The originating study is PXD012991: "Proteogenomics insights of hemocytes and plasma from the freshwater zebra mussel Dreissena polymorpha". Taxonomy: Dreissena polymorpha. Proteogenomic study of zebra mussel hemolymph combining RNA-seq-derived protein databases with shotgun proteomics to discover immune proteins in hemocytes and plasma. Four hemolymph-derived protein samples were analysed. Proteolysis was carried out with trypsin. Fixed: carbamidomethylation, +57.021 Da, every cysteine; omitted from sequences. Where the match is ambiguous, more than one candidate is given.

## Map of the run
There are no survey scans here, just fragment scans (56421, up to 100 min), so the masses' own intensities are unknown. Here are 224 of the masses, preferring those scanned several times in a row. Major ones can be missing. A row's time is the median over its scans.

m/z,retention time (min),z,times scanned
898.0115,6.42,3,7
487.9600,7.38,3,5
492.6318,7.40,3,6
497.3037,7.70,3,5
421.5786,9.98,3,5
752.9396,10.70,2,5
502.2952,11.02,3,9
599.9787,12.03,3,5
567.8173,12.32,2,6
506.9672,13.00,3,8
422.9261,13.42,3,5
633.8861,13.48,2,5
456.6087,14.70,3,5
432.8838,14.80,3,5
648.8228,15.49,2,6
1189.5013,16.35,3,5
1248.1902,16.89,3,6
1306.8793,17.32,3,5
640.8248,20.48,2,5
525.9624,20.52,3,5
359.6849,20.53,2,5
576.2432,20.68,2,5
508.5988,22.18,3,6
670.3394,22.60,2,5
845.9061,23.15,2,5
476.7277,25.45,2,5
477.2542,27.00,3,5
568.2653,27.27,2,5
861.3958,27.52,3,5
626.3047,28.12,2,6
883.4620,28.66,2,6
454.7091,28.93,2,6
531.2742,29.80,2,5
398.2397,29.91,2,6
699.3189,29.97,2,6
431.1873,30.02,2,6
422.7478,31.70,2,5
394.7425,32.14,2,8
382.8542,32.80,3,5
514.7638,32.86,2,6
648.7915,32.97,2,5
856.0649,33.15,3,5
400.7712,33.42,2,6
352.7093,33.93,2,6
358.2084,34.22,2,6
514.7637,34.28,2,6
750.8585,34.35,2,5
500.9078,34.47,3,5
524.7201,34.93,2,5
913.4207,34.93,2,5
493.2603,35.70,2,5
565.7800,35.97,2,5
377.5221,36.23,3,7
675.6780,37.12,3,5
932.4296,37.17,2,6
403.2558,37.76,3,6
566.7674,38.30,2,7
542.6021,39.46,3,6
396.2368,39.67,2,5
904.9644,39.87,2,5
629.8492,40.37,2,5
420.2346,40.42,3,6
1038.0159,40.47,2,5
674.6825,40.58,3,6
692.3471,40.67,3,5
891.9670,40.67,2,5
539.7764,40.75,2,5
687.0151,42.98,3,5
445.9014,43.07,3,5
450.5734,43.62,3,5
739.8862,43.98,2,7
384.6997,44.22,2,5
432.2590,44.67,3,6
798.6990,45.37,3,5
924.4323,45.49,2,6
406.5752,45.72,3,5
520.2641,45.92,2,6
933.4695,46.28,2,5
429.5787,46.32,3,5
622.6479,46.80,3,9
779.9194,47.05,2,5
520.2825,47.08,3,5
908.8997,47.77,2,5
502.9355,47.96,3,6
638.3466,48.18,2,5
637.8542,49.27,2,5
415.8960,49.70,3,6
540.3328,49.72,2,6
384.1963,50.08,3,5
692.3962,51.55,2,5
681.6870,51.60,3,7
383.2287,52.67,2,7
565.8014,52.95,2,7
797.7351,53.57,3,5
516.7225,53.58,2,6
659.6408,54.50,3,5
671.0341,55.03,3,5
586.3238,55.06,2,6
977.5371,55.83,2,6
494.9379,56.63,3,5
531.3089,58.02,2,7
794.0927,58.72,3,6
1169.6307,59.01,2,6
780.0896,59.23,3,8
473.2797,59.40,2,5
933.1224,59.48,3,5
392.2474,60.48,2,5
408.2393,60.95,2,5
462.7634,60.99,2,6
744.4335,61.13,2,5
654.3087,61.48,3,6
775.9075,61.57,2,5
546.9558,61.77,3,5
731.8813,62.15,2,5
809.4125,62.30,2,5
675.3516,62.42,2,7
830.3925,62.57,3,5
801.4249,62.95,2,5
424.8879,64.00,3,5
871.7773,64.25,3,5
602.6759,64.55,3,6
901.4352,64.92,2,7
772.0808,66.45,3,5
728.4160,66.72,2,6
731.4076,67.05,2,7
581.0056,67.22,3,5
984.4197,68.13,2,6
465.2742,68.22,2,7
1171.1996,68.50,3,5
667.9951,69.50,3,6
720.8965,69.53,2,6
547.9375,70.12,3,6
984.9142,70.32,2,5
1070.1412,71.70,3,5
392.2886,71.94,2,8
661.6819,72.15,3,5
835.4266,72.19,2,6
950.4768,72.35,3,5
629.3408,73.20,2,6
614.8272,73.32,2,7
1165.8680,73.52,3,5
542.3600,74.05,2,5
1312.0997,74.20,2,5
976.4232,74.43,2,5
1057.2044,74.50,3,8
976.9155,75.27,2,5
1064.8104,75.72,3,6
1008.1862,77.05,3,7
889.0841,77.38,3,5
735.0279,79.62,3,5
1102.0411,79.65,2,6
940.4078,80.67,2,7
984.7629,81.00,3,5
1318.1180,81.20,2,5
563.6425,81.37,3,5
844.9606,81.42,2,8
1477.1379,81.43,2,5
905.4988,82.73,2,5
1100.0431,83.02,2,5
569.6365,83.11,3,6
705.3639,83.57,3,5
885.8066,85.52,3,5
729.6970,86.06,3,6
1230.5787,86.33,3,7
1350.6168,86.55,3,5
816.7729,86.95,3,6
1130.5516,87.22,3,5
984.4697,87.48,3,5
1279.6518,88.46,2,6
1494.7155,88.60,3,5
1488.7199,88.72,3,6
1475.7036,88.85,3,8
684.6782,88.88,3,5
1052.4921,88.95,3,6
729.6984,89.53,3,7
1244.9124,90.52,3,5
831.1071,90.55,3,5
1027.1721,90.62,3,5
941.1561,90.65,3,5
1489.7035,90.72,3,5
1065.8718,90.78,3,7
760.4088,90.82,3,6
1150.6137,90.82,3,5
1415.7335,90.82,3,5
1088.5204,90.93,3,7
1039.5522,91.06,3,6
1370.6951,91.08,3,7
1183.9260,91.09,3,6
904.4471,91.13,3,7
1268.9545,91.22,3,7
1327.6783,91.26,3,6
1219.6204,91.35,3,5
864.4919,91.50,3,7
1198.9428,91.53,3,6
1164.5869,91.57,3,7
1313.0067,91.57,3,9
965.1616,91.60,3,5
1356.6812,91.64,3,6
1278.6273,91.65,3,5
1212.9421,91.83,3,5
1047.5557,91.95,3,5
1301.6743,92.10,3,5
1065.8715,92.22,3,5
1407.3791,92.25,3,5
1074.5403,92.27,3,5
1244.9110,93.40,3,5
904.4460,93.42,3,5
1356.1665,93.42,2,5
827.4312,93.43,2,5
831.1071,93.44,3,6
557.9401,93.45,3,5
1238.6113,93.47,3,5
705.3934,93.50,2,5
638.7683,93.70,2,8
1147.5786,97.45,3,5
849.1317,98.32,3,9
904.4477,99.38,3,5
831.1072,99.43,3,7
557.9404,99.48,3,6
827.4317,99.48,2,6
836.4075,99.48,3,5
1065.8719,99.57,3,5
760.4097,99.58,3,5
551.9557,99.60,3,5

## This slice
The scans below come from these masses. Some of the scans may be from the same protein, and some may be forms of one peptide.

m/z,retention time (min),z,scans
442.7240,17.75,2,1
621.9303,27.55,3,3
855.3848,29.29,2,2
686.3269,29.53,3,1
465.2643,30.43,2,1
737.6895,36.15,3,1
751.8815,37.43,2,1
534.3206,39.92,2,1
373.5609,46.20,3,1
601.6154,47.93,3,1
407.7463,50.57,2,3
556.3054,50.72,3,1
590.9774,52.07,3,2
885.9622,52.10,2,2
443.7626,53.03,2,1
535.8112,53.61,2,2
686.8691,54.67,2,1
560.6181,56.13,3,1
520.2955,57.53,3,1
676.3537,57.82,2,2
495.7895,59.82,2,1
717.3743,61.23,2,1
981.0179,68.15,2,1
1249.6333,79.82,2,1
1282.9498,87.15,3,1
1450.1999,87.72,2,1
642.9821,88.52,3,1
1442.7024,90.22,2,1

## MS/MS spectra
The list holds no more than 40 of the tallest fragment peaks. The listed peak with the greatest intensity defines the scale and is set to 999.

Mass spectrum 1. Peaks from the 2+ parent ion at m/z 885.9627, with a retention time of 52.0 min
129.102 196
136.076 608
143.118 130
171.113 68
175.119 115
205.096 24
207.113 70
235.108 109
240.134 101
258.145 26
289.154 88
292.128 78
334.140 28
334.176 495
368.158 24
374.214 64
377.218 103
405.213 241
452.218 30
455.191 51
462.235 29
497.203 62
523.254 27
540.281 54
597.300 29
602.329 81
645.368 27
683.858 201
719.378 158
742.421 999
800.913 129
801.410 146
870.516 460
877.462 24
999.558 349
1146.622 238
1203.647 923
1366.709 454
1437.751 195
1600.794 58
Call: GIYAYGFEKPSAIQAR (confidence 99%)
From: RNA helicase (DPMN_140832, A0A9D4G8B3)
Explained peaks: 136.076 -> Imm-Y; 143.118 -> a2; 171.113 -> b2; 175.119 -> y1; 205.096 -> internal-GF; 207.113 -> internal-YA-CO; 235.108 -> internal-YA; 240.134 -> internal-EK-H2O; 258.145 -> internal-EK; 292.128 -> internal-AYG; 334.140 -> internal-GFE; 334.176 -> b3; 368.158 -> internal-YGF; 374.214 -> y3; 377.218 -> a4; 405.213 -> b4; 455.191 -> internal-YAYG; 462.235 -> internal-GFEK; 497.203 -> internal-YGFE; 602.329 -> y11^2+; 645.368 -> y6; 683.858 -> y12^2+; 719.378 -> y13^2+; 742.421 -> y7; 800.913 -> y14^2+; 801.410 -> y14^2+ iso1; 870.516 -> y8; 999.558 -> y9; 1146.622 -> y10; 1203.647 -> y11; 1366.709 -> y12; 1437.751 -> y13

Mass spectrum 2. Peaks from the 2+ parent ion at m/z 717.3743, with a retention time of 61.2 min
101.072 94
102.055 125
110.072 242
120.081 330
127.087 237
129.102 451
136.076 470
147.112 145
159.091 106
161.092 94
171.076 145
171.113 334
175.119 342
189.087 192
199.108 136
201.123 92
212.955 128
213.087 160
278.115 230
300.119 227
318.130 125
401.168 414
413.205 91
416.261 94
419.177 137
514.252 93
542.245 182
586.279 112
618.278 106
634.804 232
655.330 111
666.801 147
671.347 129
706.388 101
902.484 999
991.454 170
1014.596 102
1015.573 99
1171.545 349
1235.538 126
Call: TSETIPSIDEITK (confidence 90%)
From: Mitochondrial proton/calcium exchanger protein (DPMN_163735, A0A9D4ETU7)
Explained peaks: 102.055 -> Imm-E; 129.102 -> y1-H2O; 147.112 -> y1; 161.092 -> a2; 171.076 -> b2-H2O; 189.087 -> b2; 300.119 -> b3-H2O; 318.130 -> b3; 401.168 -> b4-H2O; 413.205 -> internal-PSID; 419.177 -> b4; 514.252 -> b5-H2O; 542.245 -> internal-PSIDE; 655.330 -> internal-PSIDEI; 902.484 -> y8; 1015.573 -> y9

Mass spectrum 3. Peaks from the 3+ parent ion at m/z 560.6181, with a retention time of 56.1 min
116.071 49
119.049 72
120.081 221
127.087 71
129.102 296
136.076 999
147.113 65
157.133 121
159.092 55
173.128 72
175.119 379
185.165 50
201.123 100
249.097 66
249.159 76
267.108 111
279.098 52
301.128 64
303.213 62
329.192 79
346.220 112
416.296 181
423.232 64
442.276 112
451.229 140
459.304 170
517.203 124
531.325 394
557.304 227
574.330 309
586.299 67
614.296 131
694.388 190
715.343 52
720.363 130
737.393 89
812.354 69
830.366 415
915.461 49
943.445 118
Call: ALEHYTDLYDIK[Carbamyl]R (confidence 90%)
From: Clathrin heavy chain linker core motif domain-containing protein (DPMN_010658, A0A9D4N2N6)
Explained peaks: 136.076 -> Imm-Y; 157.133 -> a2; 175.119 -> y1; 249.097 -> internal-EH-H2O; 267.108 -> internal-EH; 279.098 -> internal-YD; 301.128 -> internal-HY; 329.192 -> y2-NH3; 346.220 -> y2; 423.232 -> a4; 442.276 -> y3-NH3; 451.229 -> b4; 459.304 -> y3; 517.203 -> internal-HYTD; 557.304 -> y4-NH3; 574.330 -> y4; 586.299 -> a5; 614.296 -> b5; 715.343 -> b6; 720.363 -> y5-NH3; 737.393 -> y5; 812.354 -> b7-H2O; 830.366 -> b7; 915.461 -> a8; 943.445 -> b8

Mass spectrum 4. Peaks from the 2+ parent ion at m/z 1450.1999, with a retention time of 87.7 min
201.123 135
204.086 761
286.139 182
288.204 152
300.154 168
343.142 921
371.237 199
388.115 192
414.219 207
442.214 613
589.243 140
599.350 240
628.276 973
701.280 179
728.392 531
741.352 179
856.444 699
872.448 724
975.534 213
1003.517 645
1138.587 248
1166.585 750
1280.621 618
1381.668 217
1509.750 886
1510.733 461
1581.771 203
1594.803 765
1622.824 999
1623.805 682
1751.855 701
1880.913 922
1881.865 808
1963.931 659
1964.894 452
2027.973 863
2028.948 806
Call: TLRDIEQFYNTQIEEM[Oxidation]PMNVADLI (confidence 98%)
From: RNA helicase (DPMN_140832, A0A9D4G8B3)
Explained peaks: 286.139 -> internal-VAD; 300.154 -> internal-ADL; 343.142 -> internal-PMN; 371.237 -> b3; 442.214 -> internal-PMNV; 599.350 -> b5; 628.276 -> internal-PMNVAD; 728.392 -> b6; 856.444 -> b7; 872.448 -> y8; 1003.517 -> b8; 1138.587 -> a9; 1166.585 -> b9; 1280.621 -> b10; 1381.668 -> b11; 1509.750 -> b12; 1622.824 -> b13; 1751.855 -> b14; 1880.913 -> b15; 1963.931 -> b16-CH4SO; 2027.973 -> b16

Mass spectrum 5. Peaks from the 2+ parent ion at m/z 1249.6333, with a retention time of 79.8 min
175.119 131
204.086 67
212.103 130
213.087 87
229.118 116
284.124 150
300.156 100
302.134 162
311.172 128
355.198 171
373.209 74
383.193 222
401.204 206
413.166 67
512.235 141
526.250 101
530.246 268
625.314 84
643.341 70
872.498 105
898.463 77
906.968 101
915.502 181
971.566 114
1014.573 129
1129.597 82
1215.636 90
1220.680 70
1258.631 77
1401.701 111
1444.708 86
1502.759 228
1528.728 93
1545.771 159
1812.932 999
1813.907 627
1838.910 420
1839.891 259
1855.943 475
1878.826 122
Call: ETAVEIPNVTWEDVGGLENVK[Carbamyl]R (confidence 70%)
From: AAA ATPase AAA+ lid domain-containing protein (DPMN_084469, A0A9D4BIK2), if the peptide is right
Explained peaks: 175.119 -> y1; 212.103 -> internal-PN; 213.087 -> b2-H2O; 229.118 -> internal-VE; 284.124 -> b3-H2O; 300.156 -> internal-AVE; 302.134 -> b3; 311.172 -> internal-PNV; 373.209 -> a4; 383.193 -> b4-H2O; 401.204 -> b4; 512.235 -> b5-H2O; 530.246 -> b5; 625.314 -> b6-H2O; 915.502 -> y8; 1014.573 -> y9; 1129.597 -> y10; 1258.631 -> y11; 1444.708 -> y12; 1528.728 -> y13-NH3; 1545.771 -> y13; 1838.910 -> y16-NH3; 1855.943 -> y16

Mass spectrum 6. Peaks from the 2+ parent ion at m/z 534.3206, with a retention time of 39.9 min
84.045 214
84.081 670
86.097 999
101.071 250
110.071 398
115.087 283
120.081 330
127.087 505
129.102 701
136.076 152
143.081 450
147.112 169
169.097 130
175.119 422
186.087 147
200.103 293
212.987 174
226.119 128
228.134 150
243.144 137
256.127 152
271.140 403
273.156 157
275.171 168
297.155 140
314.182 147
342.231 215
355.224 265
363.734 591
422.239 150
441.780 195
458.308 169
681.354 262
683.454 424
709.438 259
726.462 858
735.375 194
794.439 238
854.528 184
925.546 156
Call: AAAGAPK[Carbamyl]GILR (confidence 90%)
From: Clathrin heavy chain linker core motif domain-containing protein (DPMN_010658, A0A9D4N2N6)
Explained peaks: 86.097 -> Imm-L/I; 115.087 -> a2; 143.081 -> b2; 169.097 -> internal-AP; 175.119 -> y1; 200.103 -> internal-AAG; 226.119 -> internal-GAP; 243.144 -> a4; 271.140 -> b4; 297.155 -> b7-NH3^2+; 355.224 -> y6-NH3^2+; 363.734 -> y6^2+; 458.308 -> y4; 709.438 -> y6-NH3; 726.462 -> y6; 854.528 -> y8

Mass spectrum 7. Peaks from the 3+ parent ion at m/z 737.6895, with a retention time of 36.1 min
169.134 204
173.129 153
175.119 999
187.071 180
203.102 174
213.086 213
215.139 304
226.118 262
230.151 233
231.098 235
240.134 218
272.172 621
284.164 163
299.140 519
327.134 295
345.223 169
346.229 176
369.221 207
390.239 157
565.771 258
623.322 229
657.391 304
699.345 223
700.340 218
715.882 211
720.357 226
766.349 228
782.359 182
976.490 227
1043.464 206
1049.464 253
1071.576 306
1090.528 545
Call: no confident match

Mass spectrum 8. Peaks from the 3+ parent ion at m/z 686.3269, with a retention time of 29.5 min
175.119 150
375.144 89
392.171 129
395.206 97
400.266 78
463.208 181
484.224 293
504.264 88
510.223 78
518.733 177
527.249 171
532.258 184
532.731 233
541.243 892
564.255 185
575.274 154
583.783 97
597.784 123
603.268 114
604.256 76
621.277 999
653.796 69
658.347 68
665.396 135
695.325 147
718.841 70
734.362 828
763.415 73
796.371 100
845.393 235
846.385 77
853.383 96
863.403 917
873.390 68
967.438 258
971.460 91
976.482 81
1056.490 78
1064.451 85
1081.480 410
Call: TGVHHYTGNNIELGTACGR (confidence 99%)
From: Large ribosomal subunit protein eL30 (DPMN_127515, A0A9D4JWK0)
Explained peaks: 175.119 -> y1; 375.144 -> y3-NH3; 392.171 -> y3; 395.206 -> b4; 463.208 -> y4; 484.224 -> b9^2+; 504.264 -> a5; 532.258 -> b5; 532.731 -> b10-NH3^2+; 541.243 -> b10^2+; 564.255 -> y5; 597.784 -> b11^2+; 603.268 -> y6-H2O; 604.256 -> y6-NH3; 621.277 -> y6; 653.796 -> b12-NH3^2+; 695.325 -> b6; 718.841 -> b13^2+; 734.362 -> y7; 796.371 -> b7; 845.393 -> y8-H2O; 846.385 -> y8-NH3; 853.383 -> b8; 863.403 -> y8; 967.438 -> b9; 976.482 -> y9; 1064.451 -> b10-NH3; 1081.480 -> b10

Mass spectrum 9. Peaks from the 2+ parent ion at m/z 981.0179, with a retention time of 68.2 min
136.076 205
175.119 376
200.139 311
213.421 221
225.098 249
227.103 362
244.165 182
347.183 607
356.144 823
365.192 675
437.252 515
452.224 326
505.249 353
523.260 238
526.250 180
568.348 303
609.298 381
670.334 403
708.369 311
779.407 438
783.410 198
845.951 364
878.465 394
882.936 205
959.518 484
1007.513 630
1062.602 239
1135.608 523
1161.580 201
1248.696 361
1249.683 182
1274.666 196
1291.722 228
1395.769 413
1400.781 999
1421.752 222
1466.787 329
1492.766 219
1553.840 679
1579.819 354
Call: NIHSAFLK[Carbamyl]EVAVGDVYR (confidence 85%)
From: Glyoxylate reductase/hydroxypyruvate reductase (DPMN_168429, A0A9D4IZM8)
Explained peaks: 136.076 -> Imm-Y; 175.119 -> y1; 200.139 -> a2; 225.098 -> internal-HS; 347.183 -> b3-H2O; 365.192 -> b3; 437.252 -> y3; 452.224 -> b4; 505.249 -> b5-H2O; 523.260 -> b5; 609.298 -> y5; 670.334 -> b6; 708.369 -> y6; 779.407 -> y7; 783.410 -> b7; 878.465 -> y8; 1007.513 -> y9; 1161.580 -> y10-NH3; 1274.666 -> y11-NH3; 1291.722 -> y11; 1421.752 -> y12-NH3; 1492.766 -> y13-NH3; 1579.819 -> y14-NH3

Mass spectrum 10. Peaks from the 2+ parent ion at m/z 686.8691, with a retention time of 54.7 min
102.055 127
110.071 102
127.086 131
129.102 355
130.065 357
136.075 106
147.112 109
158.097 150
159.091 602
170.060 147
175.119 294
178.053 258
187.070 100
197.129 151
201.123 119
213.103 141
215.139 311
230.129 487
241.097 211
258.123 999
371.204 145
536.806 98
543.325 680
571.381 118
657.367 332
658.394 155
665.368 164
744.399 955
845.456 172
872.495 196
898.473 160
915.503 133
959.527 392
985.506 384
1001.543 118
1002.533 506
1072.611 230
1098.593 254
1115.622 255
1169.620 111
Call: WALSK[Carbamyl]SNPSALR (confidence 90%)
From: AAA ATPase AAA+ lid domain-containing protein (DPMN_084469, A0A9D4BIK2)
Explained peaks: 159.091 -> Imm-W; 175.119 -> y1; 201.123 -> internal-LS; 230.129 -> a2; 258.123 -> b2; 371.204 -> b3; 543.325 -> y5; 657.367 -> y6; 744.399 -> y7; 898.473 -> y8-NH3; 915.503 -> y8; 985.506 -> y9-NH3; 1002.533 -> y9; 1098.593 -> y10-NH3; 1115.622 -> y10; 1169.620 -> y11-NH3

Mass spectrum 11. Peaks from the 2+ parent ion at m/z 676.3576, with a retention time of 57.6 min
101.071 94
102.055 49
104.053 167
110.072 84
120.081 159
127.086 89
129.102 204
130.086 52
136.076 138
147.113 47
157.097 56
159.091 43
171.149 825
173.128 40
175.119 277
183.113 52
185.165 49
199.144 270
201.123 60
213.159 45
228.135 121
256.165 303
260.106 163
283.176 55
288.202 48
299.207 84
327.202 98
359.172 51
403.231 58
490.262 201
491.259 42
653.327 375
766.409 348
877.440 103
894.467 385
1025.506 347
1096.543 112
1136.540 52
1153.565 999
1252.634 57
Call: VVGAMQLYSVER (confidence 99%)
From: Clathrin heavy chain linker core motif domain-containing protein (DPMN_010658, A0A9D4N2N6)
Explained peaks: 101.071 -> Imm-Q; 102.055 -> Imm-E; 104.053 -> Imm-M; 129.102 -> internal-VG-CO; 136.076 -> Imm-Y; 157.097 -> internal-VG; 171.149 -> a2; 175.119 -> y1; 199.144 -> b2; 228.135 -> internal-VGA; 256.165 -> b3; 260.106 -> internal-MQ; 299.207 -> a4; 327.202 -> b4; 359.172 -> internal-VGAM; 403.231 -> y3; 490.262 -> y4; 653.327 -> y5; 766.409 -> y6; 877.440 -> y7-NH3; 894.467 -> y7; 1025.506 -> y8; 1096.543 -> y9; 1136.540 -> y10-NH3; 1153.565 -> y10; 1252.634 -> y11

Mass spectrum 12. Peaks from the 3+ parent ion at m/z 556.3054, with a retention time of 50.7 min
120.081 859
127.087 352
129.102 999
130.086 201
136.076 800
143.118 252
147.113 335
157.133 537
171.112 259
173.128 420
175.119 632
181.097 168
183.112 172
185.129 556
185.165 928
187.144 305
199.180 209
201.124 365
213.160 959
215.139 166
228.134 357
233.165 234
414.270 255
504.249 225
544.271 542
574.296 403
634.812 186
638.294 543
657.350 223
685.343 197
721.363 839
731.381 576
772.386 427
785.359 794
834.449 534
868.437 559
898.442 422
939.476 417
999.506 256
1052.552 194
Call: IALTSELAHNIQSNR (confidence 90%)
From: SBF1/SBF2 domain-containing protein (DPMN_009781, A0A9D4MXL0)
Explained peaks: 157.133 -> a2; 175.119 -> y1; 185.129 -> b2; 504.249 -> y4; 634.812 -> y11^2+; 685.343 -> y12^2+; 731.381 -> y6; 868.437 -> y7; 939.476 -> y8; 1052.552 -> y9

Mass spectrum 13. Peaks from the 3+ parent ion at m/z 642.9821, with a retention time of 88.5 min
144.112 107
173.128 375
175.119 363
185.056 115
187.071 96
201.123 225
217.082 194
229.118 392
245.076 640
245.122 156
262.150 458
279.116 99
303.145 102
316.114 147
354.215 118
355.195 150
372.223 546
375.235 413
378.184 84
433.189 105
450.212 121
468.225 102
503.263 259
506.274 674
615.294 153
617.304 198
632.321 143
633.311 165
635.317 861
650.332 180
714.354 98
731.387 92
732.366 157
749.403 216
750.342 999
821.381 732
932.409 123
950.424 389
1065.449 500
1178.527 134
Call: SIK[Carbamyl]MFVLDEADEMLSR (confidence 90%)
From: RNA helicase (DPMN_140832, A0A9D4G8B3)
Explained peaks: 173.128 -> a2; 175.119 -> y1; 187.071 -> internal-AD; 201.123 -> b2; 217.082 -> internal-DE-CO; 229.118 -> internal-LD; 245.076 -> internal-DE; 245.122 -> y2-NH3; 262.150 -> y2; 279.116 -> internal-MF; 316.114 -> internal-DEA; 354.215 -> b3-H2O; 355.195 -> b3-NH3; 372.223 -> b3; 375.235 -> y3; 378.184 -> internal-MFV; 503.263 -> b4; 506.274 -> y4; 617.304 -> y5-H2O; 632.321 -> b5-H2O; 633.311 -> b5-NH3; 635.317 -> y5; 650.332 -> b5; 731.387 -> b6-H2O; 732.366 -> b6-NH3; 749.403 -> b6; 750.342 -> y6; 821.381 -> y7; 932.409 -> y8-H2O; 950.424 -> y8; 1065.449 -> y9; 1178.527 -> y10

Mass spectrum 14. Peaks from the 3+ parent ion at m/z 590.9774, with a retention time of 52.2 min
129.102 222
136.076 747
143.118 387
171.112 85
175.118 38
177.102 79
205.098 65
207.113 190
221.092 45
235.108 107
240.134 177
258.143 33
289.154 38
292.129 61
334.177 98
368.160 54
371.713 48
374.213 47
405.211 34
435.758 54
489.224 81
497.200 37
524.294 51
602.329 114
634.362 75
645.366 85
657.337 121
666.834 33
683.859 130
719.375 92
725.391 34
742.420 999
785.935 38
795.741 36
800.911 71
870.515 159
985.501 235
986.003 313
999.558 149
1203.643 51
Same neutral mass as scan 1, in a different charge state and at about the same time. The peaks in common include scan 1's y7, y8, y9, y11, y11^2+, y12^2+, y13^2+ and y14^2+.
Call: GIYAYGFEKPSAIQAR (confidence 99%)
From: RNA helicase (DPMN_140832, A0A9D4G8B3)
Explained peaks: 136.076 -> Imm-Y; 143.118 -> a2; 171.112 -> b2; 175.118 -> y1; 177.102 -> internal-GF-CO; 205.098 -> internal-GF; 207.113 -> internal-YA-CO; 221.092 -> internal-YG; 235.108 -> internal-YA; 240.134 -> internal-EK-H2O; 258.143 -> internal-EK; 292.129 -> internal-AYG; 334.177 -> b3; 368.160 -> internal-YGF; 371.713 -> y7^2+; 374.213 -> y3; 405.211 -> b4; 435.758 -> y8^2+; 497.200 -> internal-YGFE; 602.329 -> y11^2+; 645.366 -> y6; 683.859 -> y12^2+; 719.375 -> y13^2+; 725.391 -> y7-NH3; 742.420 -> y7; 800.911 -> y14^2+; 870.515 -> y8; 999.558 -> y9; 1203.643 -> y11

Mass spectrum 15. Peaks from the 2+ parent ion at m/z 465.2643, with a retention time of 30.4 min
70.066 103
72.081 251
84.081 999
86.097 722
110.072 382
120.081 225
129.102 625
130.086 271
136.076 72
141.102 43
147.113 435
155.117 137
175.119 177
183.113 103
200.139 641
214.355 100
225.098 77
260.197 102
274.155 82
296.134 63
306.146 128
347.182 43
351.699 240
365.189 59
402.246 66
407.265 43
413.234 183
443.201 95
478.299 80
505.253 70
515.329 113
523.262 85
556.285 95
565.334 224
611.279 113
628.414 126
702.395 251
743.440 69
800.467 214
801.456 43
Call: NIHSAFLK (confidence 99%)
From: Glyoxylate reductase/hydroxypyruvate reductase (DPMN_168429, A0A9D4IZM8)
Explained peaks: 84.081 -> Imm-K-NH3; 86.097 -> Imm-L/I; 110.072 -> Imm-H; 120.081 -> Imm-F; 129.102 -> y1-H2O; 130.086 -> y1-NH3; 147.113 -> y1; 200.139 -> a2; 225.098 -> internal-HS; 260.197 -> y2; 296.134 -> internal-HSA; 306.146 -> internal-SAF; 347.182 -> b3-H2O; 351.699 -> y6^2+; 365.189 -> b3; 407.265 -> y3; 443.201 -> internal-HSAF; 478.299 -> y4; 505.253 -> b5-H2O; 523.262 -> b5; 565.334 -> y5; 702.395 -> y6

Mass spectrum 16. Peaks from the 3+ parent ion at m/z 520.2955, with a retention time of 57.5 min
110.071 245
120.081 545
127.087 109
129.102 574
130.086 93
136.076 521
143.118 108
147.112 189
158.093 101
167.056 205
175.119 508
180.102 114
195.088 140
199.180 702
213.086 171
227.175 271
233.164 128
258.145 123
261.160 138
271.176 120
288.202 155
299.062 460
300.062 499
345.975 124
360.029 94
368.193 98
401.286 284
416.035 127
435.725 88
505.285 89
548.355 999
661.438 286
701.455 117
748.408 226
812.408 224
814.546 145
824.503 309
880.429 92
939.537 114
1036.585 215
Call: KVGHTPDYIFLLR (confidence 99%)
From: Clathrin heavy chain linker core motif domain-containing protein (DPMN_010658, A0A9D4N2N6)
Explained peaks: 110.071 -> Imm-H; 120.081 -> Imm-F; 136.076 -> Imm-Y; 158.093 -> y1-NH3; 175.119 -> y1; 195.088 -> internal-GH; 199.180 -> internal-LL-CO; 213.086 -> internal-PD; 227.175 -> internal-LL; 233.164 -> internal-IF-CO; 261.160 -> internal-IF; 271.176 -> y2-NH3; 288.202 -> y2; 368.193 -> b7^2+; 401.286 -> y3; 505.285 -> b5-H2O; 548.355 -> y4; 661.438 -> y5; 824.503 -> y6; 880.429 -> b8-H2O; 939.537 -> y7; 1036.585 -> y8

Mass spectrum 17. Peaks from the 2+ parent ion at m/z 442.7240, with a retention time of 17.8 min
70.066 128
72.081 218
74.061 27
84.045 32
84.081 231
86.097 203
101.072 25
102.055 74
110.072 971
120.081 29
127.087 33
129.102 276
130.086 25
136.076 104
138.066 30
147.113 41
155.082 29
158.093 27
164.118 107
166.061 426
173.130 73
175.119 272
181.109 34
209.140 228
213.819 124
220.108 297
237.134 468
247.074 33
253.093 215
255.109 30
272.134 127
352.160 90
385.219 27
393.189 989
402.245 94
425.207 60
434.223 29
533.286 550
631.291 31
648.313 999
Call: VHDMINR (confidence 98%)
From: RNA helicase (DPMN_140832, A0A9D4G8B3)
Explained peaks: 72.081 -> Imm-V; 86.097 -> Imm-L/I; 110.072 -> Imm-H; 158.093 -> y1-NH3; 175.119 -> y1; 209.140 -> a2; 237.134 -> b2; 247.074 -> internal-DM; 253.093 -> internal-HD; 272.134 -> y2-NH3; 352.160 -> b3; 385.219 -> y3-NH3; 393.189 -> y6^2+; 402.245 -> y3; 533.286 -> y4; 631.291 -> y5-NH3; 648.313 -> y5

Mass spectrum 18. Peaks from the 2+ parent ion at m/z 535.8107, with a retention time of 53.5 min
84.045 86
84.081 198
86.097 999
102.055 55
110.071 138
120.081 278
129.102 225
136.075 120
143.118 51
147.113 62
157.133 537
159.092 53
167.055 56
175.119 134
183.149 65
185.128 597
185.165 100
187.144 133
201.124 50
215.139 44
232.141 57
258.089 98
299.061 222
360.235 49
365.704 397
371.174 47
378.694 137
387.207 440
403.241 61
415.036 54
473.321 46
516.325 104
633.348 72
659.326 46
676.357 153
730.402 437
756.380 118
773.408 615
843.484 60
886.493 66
Call: AILPCIK[Carbamyl]GR (confidence 90%)
From: RNA helicase (DPMN_140832, A0A9D4G8B3)
Explained peaks: 86.097 -> Imm-L/I; 157.133 -> a2; 175.119 -> y1; 185.128 -> b2; 232.141 -> y2; 258.089 -> internal-PC; 371.174 -> internal-LPC; 378.694 -> y6-NH3^2+; 387.207 -> y6^2+; 403.241 -> y3; 516.325 -> y4; 659.326 -> y5-NH3; 676.357 -> y5; 756.380 -> y6-NH3; 773.408 -> y6; 886.493 -> y7

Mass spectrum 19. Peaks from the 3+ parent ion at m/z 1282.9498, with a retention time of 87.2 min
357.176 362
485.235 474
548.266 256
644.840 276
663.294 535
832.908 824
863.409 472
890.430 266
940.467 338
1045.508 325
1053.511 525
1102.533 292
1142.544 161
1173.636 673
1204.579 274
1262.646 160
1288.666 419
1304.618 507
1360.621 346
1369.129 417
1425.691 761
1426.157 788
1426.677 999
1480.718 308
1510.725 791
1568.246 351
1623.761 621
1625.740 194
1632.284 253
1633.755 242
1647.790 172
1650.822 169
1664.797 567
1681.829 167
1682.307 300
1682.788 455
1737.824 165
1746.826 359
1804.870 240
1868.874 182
Call: GGIQEVQDGIIESNWDQVVDNFDDMNLREELLR (confidence 90%)
From: RNA helicase (DPMN_140832, A0A9D4G8B3)
Explained peaks: 357.176 -> internal-QEV; 485.235 -> b5; 644.840 -> y10^2+; 832.908 -> y13^2+; 890.430 -> y14^2+; 1053.511 -> y17^2+; 1102.533 -> y18-NH3^2+; 1173.636 -> y9; 1288.666 -> y10; 1304.618 -> y21^2+; 1360.621 -> y22-NH3^2+; 1369.129 -> y22^2+; 1425.691 -> y23^2+; 1510.725 -> y25^2+; 1568.246 -> y26^2+; 1623.761 -> y27-NH3^2+; 1632.284 -> y27^2+; 1647.790 -> y13-NH3; 1664.797 -> y13; 1681.829 -> y28^2+; 1737.824 -> y29-NH3^2+

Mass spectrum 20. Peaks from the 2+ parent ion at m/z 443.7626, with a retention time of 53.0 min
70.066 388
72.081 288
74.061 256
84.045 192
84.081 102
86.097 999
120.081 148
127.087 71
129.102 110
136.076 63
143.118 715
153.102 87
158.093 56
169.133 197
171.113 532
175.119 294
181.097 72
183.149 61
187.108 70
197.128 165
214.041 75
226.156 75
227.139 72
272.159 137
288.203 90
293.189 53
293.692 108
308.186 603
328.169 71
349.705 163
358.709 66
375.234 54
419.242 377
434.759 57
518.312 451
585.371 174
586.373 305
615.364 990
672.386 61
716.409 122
Call: GLTPVMLR (confidence 99%)
From: Mitochondrial carnitine/acylcarnitine carrier protein (DPMN_120426, A0A9D4JS36)
Explained peaks: 70.066 -> Imm-P; 72.081 -> Imm-V; 74.061 -> Imm-T; 86.097 -> Imm-L/I; 143.118 -> a2; 153.102 -> b2-H2O; 158.093 -> y1-NH3; 169.133 -> internal-PV-CO; 171.113 -> b2; 175.119 -> y1; 197.128 -> internal-PV; 272.159 -> b3; 288.203 -> y2; 308.186 -> y5^2+; 328.169 -> internal-PVM; 349.705 -> y6-H2O^2+; 358.709 -> y6^2+; 419.242 -> y3; 434.759 -> p-H2O^2+; 518.312 -> y4; 615.364 -> y5; 716.409 -> y6

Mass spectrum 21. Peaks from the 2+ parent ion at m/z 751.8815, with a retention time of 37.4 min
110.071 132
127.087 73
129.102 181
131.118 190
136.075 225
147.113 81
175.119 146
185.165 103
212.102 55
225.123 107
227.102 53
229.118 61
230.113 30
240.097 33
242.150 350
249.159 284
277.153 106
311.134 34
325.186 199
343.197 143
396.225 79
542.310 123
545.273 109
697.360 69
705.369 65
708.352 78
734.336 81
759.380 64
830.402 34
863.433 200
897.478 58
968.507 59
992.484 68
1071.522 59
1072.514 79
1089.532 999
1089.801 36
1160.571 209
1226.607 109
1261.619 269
Call: LQTAPEGTYPNGVR (confidence 99%)
From: Mitochondrial carnitine/acylcarnitine carrier protein (DPMN_120426, A0A9D4JS36)
Explained peaks: 136.075 -> Imm-Y; 175.119 -> y1; 212.102 -> internal-PN; 225.123 -> b2-NH3; 227.102 -> internal-PE; 230.113 -> internal-QT; 242.150 -> b2; 325.186 -> b3-H2O; 343.197 -> b3; 396.225 -> b4-H2O; 542.310 -> y5; 545.273 -> y10^2+; 697.360 -> b7; 705.369 -> y6; 863.433 -> y8; 992.484 -> y9; 1071.522 -> y10-H2O; 1072.514 -> y10-NH3; 1089.532 -> y10; 1160.571 -> y11; 1261.619 -> y12

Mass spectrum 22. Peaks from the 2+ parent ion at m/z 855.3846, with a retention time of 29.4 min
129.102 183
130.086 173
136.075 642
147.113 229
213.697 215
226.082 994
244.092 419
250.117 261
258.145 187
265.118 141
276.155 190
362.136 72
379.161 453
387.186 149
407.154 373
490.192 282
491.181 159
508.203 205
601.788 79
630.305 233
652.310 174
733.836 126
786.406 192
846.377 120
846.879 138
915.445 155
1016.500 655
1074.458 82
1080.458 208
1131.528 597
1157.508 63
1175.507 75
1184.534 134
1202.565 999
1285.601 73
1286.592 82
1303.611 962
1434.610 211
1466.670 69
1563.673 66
Call: [Acetyl]-SNYTADTERPQEEK (confidence 99%)
From: RNA helicase (DPMN_140832, A0A9D4G8B3)
Explained peaks: 129.102 -> y1-H2O; 130.086 -> y1-NH3; 136.075 -> Imm-Y; 147.113 -> y1; 226.082 -> b2-H2O; 244.092 -> b2; 258.145 -> y2-H2O; 265.118 -> internal-YT; 276.155 -> y2; 379.161 -> a3; 387.186 -> y3-H2O; 407.154 -> b3; 490.192 -> b4-H2O; 491.181 -> b4-NH3; 508.203 -> b4; 601.788 -> y10^2+; 630.305 -> y5; 652.310 -> y11^2+; 733.836 -> y12^2+; 786.406 -> y6; 846.377 -> p-H2O^2+; 846.879 -> p-NH3^2+; 915.445 -> y7; 1016.500 -> y8; 1080.458 -> b9; 1131.528 -> y9; 1202.565 -> y10; 1285.601 -> y11-H2O; 1286.592 -> y11-NH3; 1303.611 -> y11; 1434.610 -> b12; 1466.670 -> y12; 1563.673 -> b13

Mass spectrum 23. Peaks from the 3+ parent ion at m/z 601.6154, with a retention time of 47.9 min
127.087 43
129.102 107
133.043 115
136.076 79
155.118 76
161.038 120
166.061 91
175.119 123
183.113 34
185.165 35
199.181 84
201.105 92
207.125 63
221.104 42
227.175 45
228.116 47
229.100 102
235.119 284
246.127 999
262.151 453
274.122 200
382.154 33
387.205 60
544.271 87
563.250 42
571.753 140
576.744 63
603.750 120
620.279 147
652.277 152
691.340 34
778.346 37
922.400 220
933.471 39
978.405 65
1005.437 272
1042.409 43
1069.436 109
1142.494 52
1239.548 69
Call: CIILPHM[Oxidation]GSNTWDSR (confidence 99%)
From: Glyoxylate reductase/hydroxypyruvate reductase (DPMN_168429, A0A9D4IZM8)
Explained peaks: 133.043 -> a1; 175.119 -> y1; 199.181 -> internal-II-CO; 207.125 -> internal-PH-CO; 227.175 -> internal-II; 235.119 -> internal-PH; 246.127 -> a2; 262.151 -> y2; 274.122 -> b2; 382.154 -> internal-PHM[Oxidation]; 387.205 -> b3; 563.250 -> y4; 571.753 -> y10-CH4SO^2+; 603.750 -> y10^2+; 620.279 -> y11-CH4SO^2+; 652.277 -> y11^2+; 778.346 -> y6; 922.400 -> y8; 1005.437 -> y9-CH4SO; 1069.436 -> y9; 1142.494 -> y10-CH4SO; 1239.548 -> y11-CH4SO

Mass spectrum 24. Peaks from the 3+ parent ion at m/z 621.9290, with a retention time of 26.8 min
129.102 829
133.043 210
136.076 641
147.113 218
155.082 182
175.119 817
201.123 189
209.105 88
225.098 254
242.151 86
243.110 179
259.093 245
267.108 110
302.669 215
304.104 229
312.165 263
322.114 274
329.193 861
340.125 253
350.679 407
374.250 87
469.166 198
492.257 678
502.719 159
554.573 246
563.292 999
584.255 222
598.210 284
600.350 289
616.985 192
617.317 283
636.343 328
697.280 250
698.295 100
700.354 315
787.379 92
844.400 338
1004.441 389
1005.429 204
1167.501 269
Call: DSHEEVYCGSHAYPGR (confidence 99%)
From: Golgi resident protein GCP60 (DPMN_088531, A0A9D4KU88)
Explained peaks: 133.043 -> Imm-C(cam); 136.076 -> Imm-Y; 155.082 -> internal-PG; 175.119 -> y1; 209.105 -> internal-HA; 225.098 -> internal-SH; 259.093 -> internal-EE; 267.108 -> internal-HE; 312.165 -> y3-NH3; 322.114 -> b3-H2O; 329.193 -> y3; 340.125 -> b3; 350.679 -> y6^2+; 469.166 -> b4; 492.257 -> y4; 502.719 -> y9^2+; 554.573 -> y14^3+; 563.292 -> y5; 584.255 -> y10^2+; 598.210 -> b5; 697.280 -> b6; 700.354 -> y6; 787.379 -> y7; 844.400 -> y8; 1004.441 -> y9; 1167.501 -> y10

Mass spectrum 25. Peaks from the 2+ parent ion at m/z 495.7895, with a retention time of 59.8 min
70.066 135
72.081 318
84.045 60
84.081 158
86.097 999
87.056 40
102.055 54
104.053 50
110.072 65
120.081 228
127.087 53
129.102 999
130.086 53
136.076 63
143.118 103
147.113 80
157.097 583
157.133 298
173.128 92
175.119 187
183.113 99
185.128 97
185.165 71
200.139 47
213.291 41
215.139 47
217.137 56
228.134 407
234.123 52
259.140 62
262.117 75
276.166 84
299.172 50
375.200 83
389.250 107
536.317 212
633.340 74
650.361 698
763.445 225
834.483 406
Call: GVAINFITR (confidence 99%)
From: RNA helicase (DPMN_140832, A0A9D4G8B3)
Explained peaks: 72.081 -> Imm-V; 86.097 -> Imm-L/I; 87.056 -> Imm-N; 120.081 -> Imm-F; 129.102 -> a2; 157.097 -> b2; 157.133 -> internal-AI-CO; 175.119 -> y1; 185.128 -> internal-AI; 200.139 -> a3; 215.139 -> internal-IT; 228.134 -> b3; 234.123 -> internal-NF-CO; 259.140 -> y2-NH3; 262.117 -> internal-NF; 276.166 -> y2; 299.172 -> internal-AIN; 375.200 -> internal-INF; 389.250 -> y3; 536.317 -> y4; 633.340 -> y5-NH3; 650.361 -> y5; 763.445 -> y6; 834.483 -> y7

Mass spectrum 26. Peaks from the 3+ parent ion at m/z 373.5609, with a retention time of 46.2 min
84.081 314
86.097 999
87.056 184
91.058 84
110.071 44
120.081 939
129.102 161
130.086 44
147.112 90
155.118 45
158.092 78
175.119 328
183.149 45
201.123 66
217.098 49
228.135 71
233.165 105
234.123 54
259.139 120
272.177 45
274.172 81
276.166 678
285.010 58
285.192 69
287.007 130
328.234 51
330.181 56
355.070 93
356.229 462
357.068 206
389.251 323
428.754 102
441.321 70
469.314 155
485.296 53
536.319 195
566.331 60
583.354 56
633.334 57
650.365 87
Compared with scan 25, the neutral mass is about 128.10 Da heavier. Shared peaks include that scan's y1, y2, y3, y4 and y5. Moved by the same mass: scan 25's b2 to 285.192 (b3 here), b3 to 356.229 (b4 here).
Call: KGVAINFITR (confidence 99%)
From: RNA helicase (DPMN_140832, A0A9D4G8B3)
Explained peaks: 84.081 -> Imm-K-NH3; 86.097 -> Imm-L/I; 87.056 -> Imm-N; 120.081 -> Imm-F; 158.092 -> y1-NH3; 175.119 -> y1; 228.135 -> internal-IN; 259.139 -> y2-NH3; 276.166 -> y2; 285.192 -> b3; 328.234 -> a4; 356.229 -> b4; 389.251 -> y3; 441.321 -> a5; 469.314 -> b5; 536.319 -> y4; 566.331 -> b6-NH3; 583.354 -> b6; 633.334 -> y5-NH3; 650.365 -> y5

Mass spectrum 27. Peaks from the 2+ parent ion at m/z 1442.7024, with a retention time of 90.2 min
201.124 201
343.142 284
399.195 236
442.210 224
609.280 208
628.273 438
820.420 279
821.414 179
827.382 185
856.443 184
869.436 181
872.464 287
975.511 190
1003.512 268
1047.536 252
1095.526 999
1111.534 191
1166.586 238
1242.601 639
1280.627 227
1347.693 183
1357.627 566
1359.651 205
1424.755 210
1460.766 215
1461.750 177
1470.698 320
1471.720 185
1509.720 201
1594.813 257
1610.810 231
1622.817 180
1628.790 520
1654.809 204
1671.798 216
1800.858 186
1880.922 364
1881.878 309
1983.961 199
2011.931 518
Call: TLRDIEQFYNTQIEEMPMNVADLI selected as M+1 (confidence 90%)
From: RNA helicase (DPMN_140832, A0A9D4G8B3)
Explained peaks: 343.142 -> internal-PMN; 442.210 -> internal-PMNV; 628.273 -> internal-PMNVAD; 856.443 -> b7; 872.464 -> y8; 1003.512 -> b8; 1111.534 -> b18-H2O^2+; 1166.586 -> b9; 1280.627 -> b10; 1357.627 -> y12-NH3; 1509.720 -> b12; 1594.813 -> a13; 1622.817 -> b13; 1880.922 -> b15; 2011.931 -> b16

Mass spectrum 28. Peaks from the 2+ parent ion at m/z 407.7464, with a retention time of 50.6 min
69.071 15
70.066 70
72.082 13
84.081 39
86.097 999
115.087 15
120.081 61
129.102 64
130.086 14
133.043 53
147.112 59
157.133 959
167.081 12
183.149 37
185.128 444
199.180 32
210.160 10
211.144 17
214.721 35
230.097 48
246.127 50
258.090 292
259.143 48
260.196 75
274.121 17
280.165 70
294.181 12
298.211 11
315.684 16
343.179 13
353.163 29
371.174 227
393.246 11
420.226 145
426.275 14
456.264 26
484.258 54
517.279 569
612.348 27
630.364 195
Against scan 18, this peptide measures about 256.13 Da lighter. The peaks in common include scan 18's b2. Shifted by that mass, divided by the ion's charge: scan 18's y3 to 147.112 (y1 here), y4 to 260.196 (y2 here), y5 to 420.226 (y3 here), y6 to 517.279 (y4 here), y6^2+ to 259.143 (y4^2+ here).
Call: AILPCIK (confidence 99%)
From: RNA helicase (DPMN_140832, A0A9D4G8B3)
Explained peaks: 70.066 -> Imm-P; 84.081 -> Imm-K-NH3; 86.097 -> Imm-L/I; 129.102 -> y1-H2O; 130.086 -> y1-NH3; 133.043 -> Imm-C(cam); 147.112 -> y1; 157.133 -> a2; 183.149 -> internal-LP-CO; 185.128 -> b2; 211.144 -> internal-LP; 230.097 -> internal-PC-CO; 246.127 -> internal-CI-CO; 258.090 -> internal-PC; 259.143 -> y4^2+; 260.196 -> y2; 274.121 -> internal-CI; 298.211 -> b3; 315.684 -> y5^2+; 371.174 -> internal-LPC; 420.226 -> y3; 484.258 -> internal-ILPC; 517.279 -> y4; 630.364 -> y5

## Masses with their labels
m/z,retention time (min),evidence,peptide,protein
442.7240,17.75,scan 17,VHDMINR,RNA helicase (A0A9D4G8B3)
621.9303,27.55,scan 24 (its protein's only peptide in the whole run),DSHEEVYCGSHAYPGR,Golgi resident protein GCP60 (A0A9D4KU88) (rests on one peptide)
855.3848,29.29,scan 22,[Acetyl]-SNYTADTERPQEEK,RNA helicase (A0A9D4G8B3)
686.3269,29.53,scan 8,TGVHHYTGNNIELGTACGR,Large ribosomal subunit protein eL30 (A0A9D4JWK0)
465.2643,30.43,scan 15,NIHSAFLK,Glyoxylate reductase/hydroxypyruvate reductase (A0A9D4IZM8)
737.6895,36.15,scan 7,no label,-
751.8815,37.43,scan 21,LQTAPEGTYPNGVR,Mitochondrial carnitine/acylcarnitine carrier protein (A0A9D4JS36)
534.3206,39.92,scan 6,AAAGAPK[Carbamyl]GILR,Clathrin heavy chain linker core motif domain-containing protein (A0A9D4N2N6)
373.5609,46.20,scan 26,KGVAINFITR,RNA helicase (A0A9D4G8B3)
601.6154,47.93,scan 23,CIILPHM[Oxidation]GSNTWDSR,Glyoxylate reductase/hydroxypyruvate reductase (A0A9D4IZM8)
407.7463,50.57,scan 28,AILPCIK,RNA helicase (A0A9D4G8B3)
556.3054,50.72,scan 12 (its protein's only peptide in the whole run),IALTSELAHNIQSNR,SBF1/SBF2 domain-containing protein (A0A9D4MXL0) (rests on one peptide)
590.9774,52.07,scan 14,GIYAYGFEKPSAIQAR,RNA helicase (A0A9D4G8B3)
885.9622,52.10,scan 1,GIYAYGFEKPSAIQAR,RNA helicase (A0A9D4G8B3)
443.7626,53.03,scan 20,GLTPVMLR,Mitochondrial carnitine/acylcarnitine carrier protein (A0A9D4JS36)
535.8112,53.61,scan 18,AILPCIK[Carbamyl]GR,RNA helicase (A0A9D4G8B3)
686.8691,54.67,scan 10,WALSK[Carbamyl]SNPSALR,AAA ATPase AAA+ lid domain-containing protein (A0A9D4BIK2)
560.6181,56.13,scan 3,ALEHYTDLYDIK[Carbamyl]R,Clathrin heavy chain linker core motif domain-containing protein (A0A9D4N2N6)
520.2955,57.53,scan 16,KVGHTPDYIFLLR,Clathrin heavy chain linker core motif domain-containing protein (A0A9D4N2N6)
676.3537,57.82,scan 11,VVGAMQLYSVER,Clathrin heavy chain linker core motif domain-containing protein (A0A9D4N2N6)
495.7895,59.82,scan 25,GVAINFITR,RNA helicase (A0A9D4G8B3)
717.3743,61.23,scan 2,TSETIPSIDEITK,Mitochondrial proton/calcium exchanger protein (A0A9D4ETU7)
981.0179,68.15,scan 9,NIHSAFLK[Carbamyl]EVAVGDVYR,Glyoxylate reductase/hydroxypyruvate reductase (A0A9D4IZM8)
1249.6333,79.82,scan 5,ETAVEIPNVTWEDVGGLENVK[Carbamyl]R (uncertain),"AAA ATPase AAA+ lid domain-containing protein (A0A9D4BIK2), if the peptide is right"
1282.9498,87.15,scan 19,GGIQEVQDGIIESNWDQVVDNFDDMNLREELLR,RNA helicase (A0A9D4G8B3)
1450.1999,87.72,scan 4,TLRDIEQFYNTQIEEM[Oxidation]PMNVADLI,RNA helicase (A0A9D4G8B3)
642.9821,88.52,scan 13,SIK[Carbamyl]MFVLDEADEMLSR,RNA helicase (A0A9D4G8B3)
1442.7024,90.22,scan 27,TLRDIEQFYNTQIEEMPMNVADLI selected as M+1,RNA helicase (A0A9D4G8B3)

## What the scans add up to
- Scans 1, 4, 13, 14, 17, 18, 19, 22, 25, 26, 27 and 28: 10 peptides of RNA helicase (DPMN_140832, A0A9D4G8B3). These scans cover residues 2-73, 165-171, 178-193, 372-381 and 386-409 of its 409 residues.
- Scans 3, 6, 11 and 16: 4 peptides of Clathrin heavy chain linker core motif domain-containing protein (DPMN_010658, A0A9D4N2N6). These scans cover residues 186-197, 392-402, 516-528 and 635-647 of its 727 residues.
- Scans 9, 15 and 23: 3 peptides of Glyoxylate reductase/hydroxypyruvate reductase (DPMN_168429, A0A9D4IZM8). These scans cover residues 285-299 and 309-325 of its 325 residues.
- Scans 20 and 21: 2 peptides of Mitochondrial carnitine/acylcarnitine carrier protein (DPMN_120426, A0A9D4JS36). These scans cover residues 234-247 and 265-272 of its 299 residues.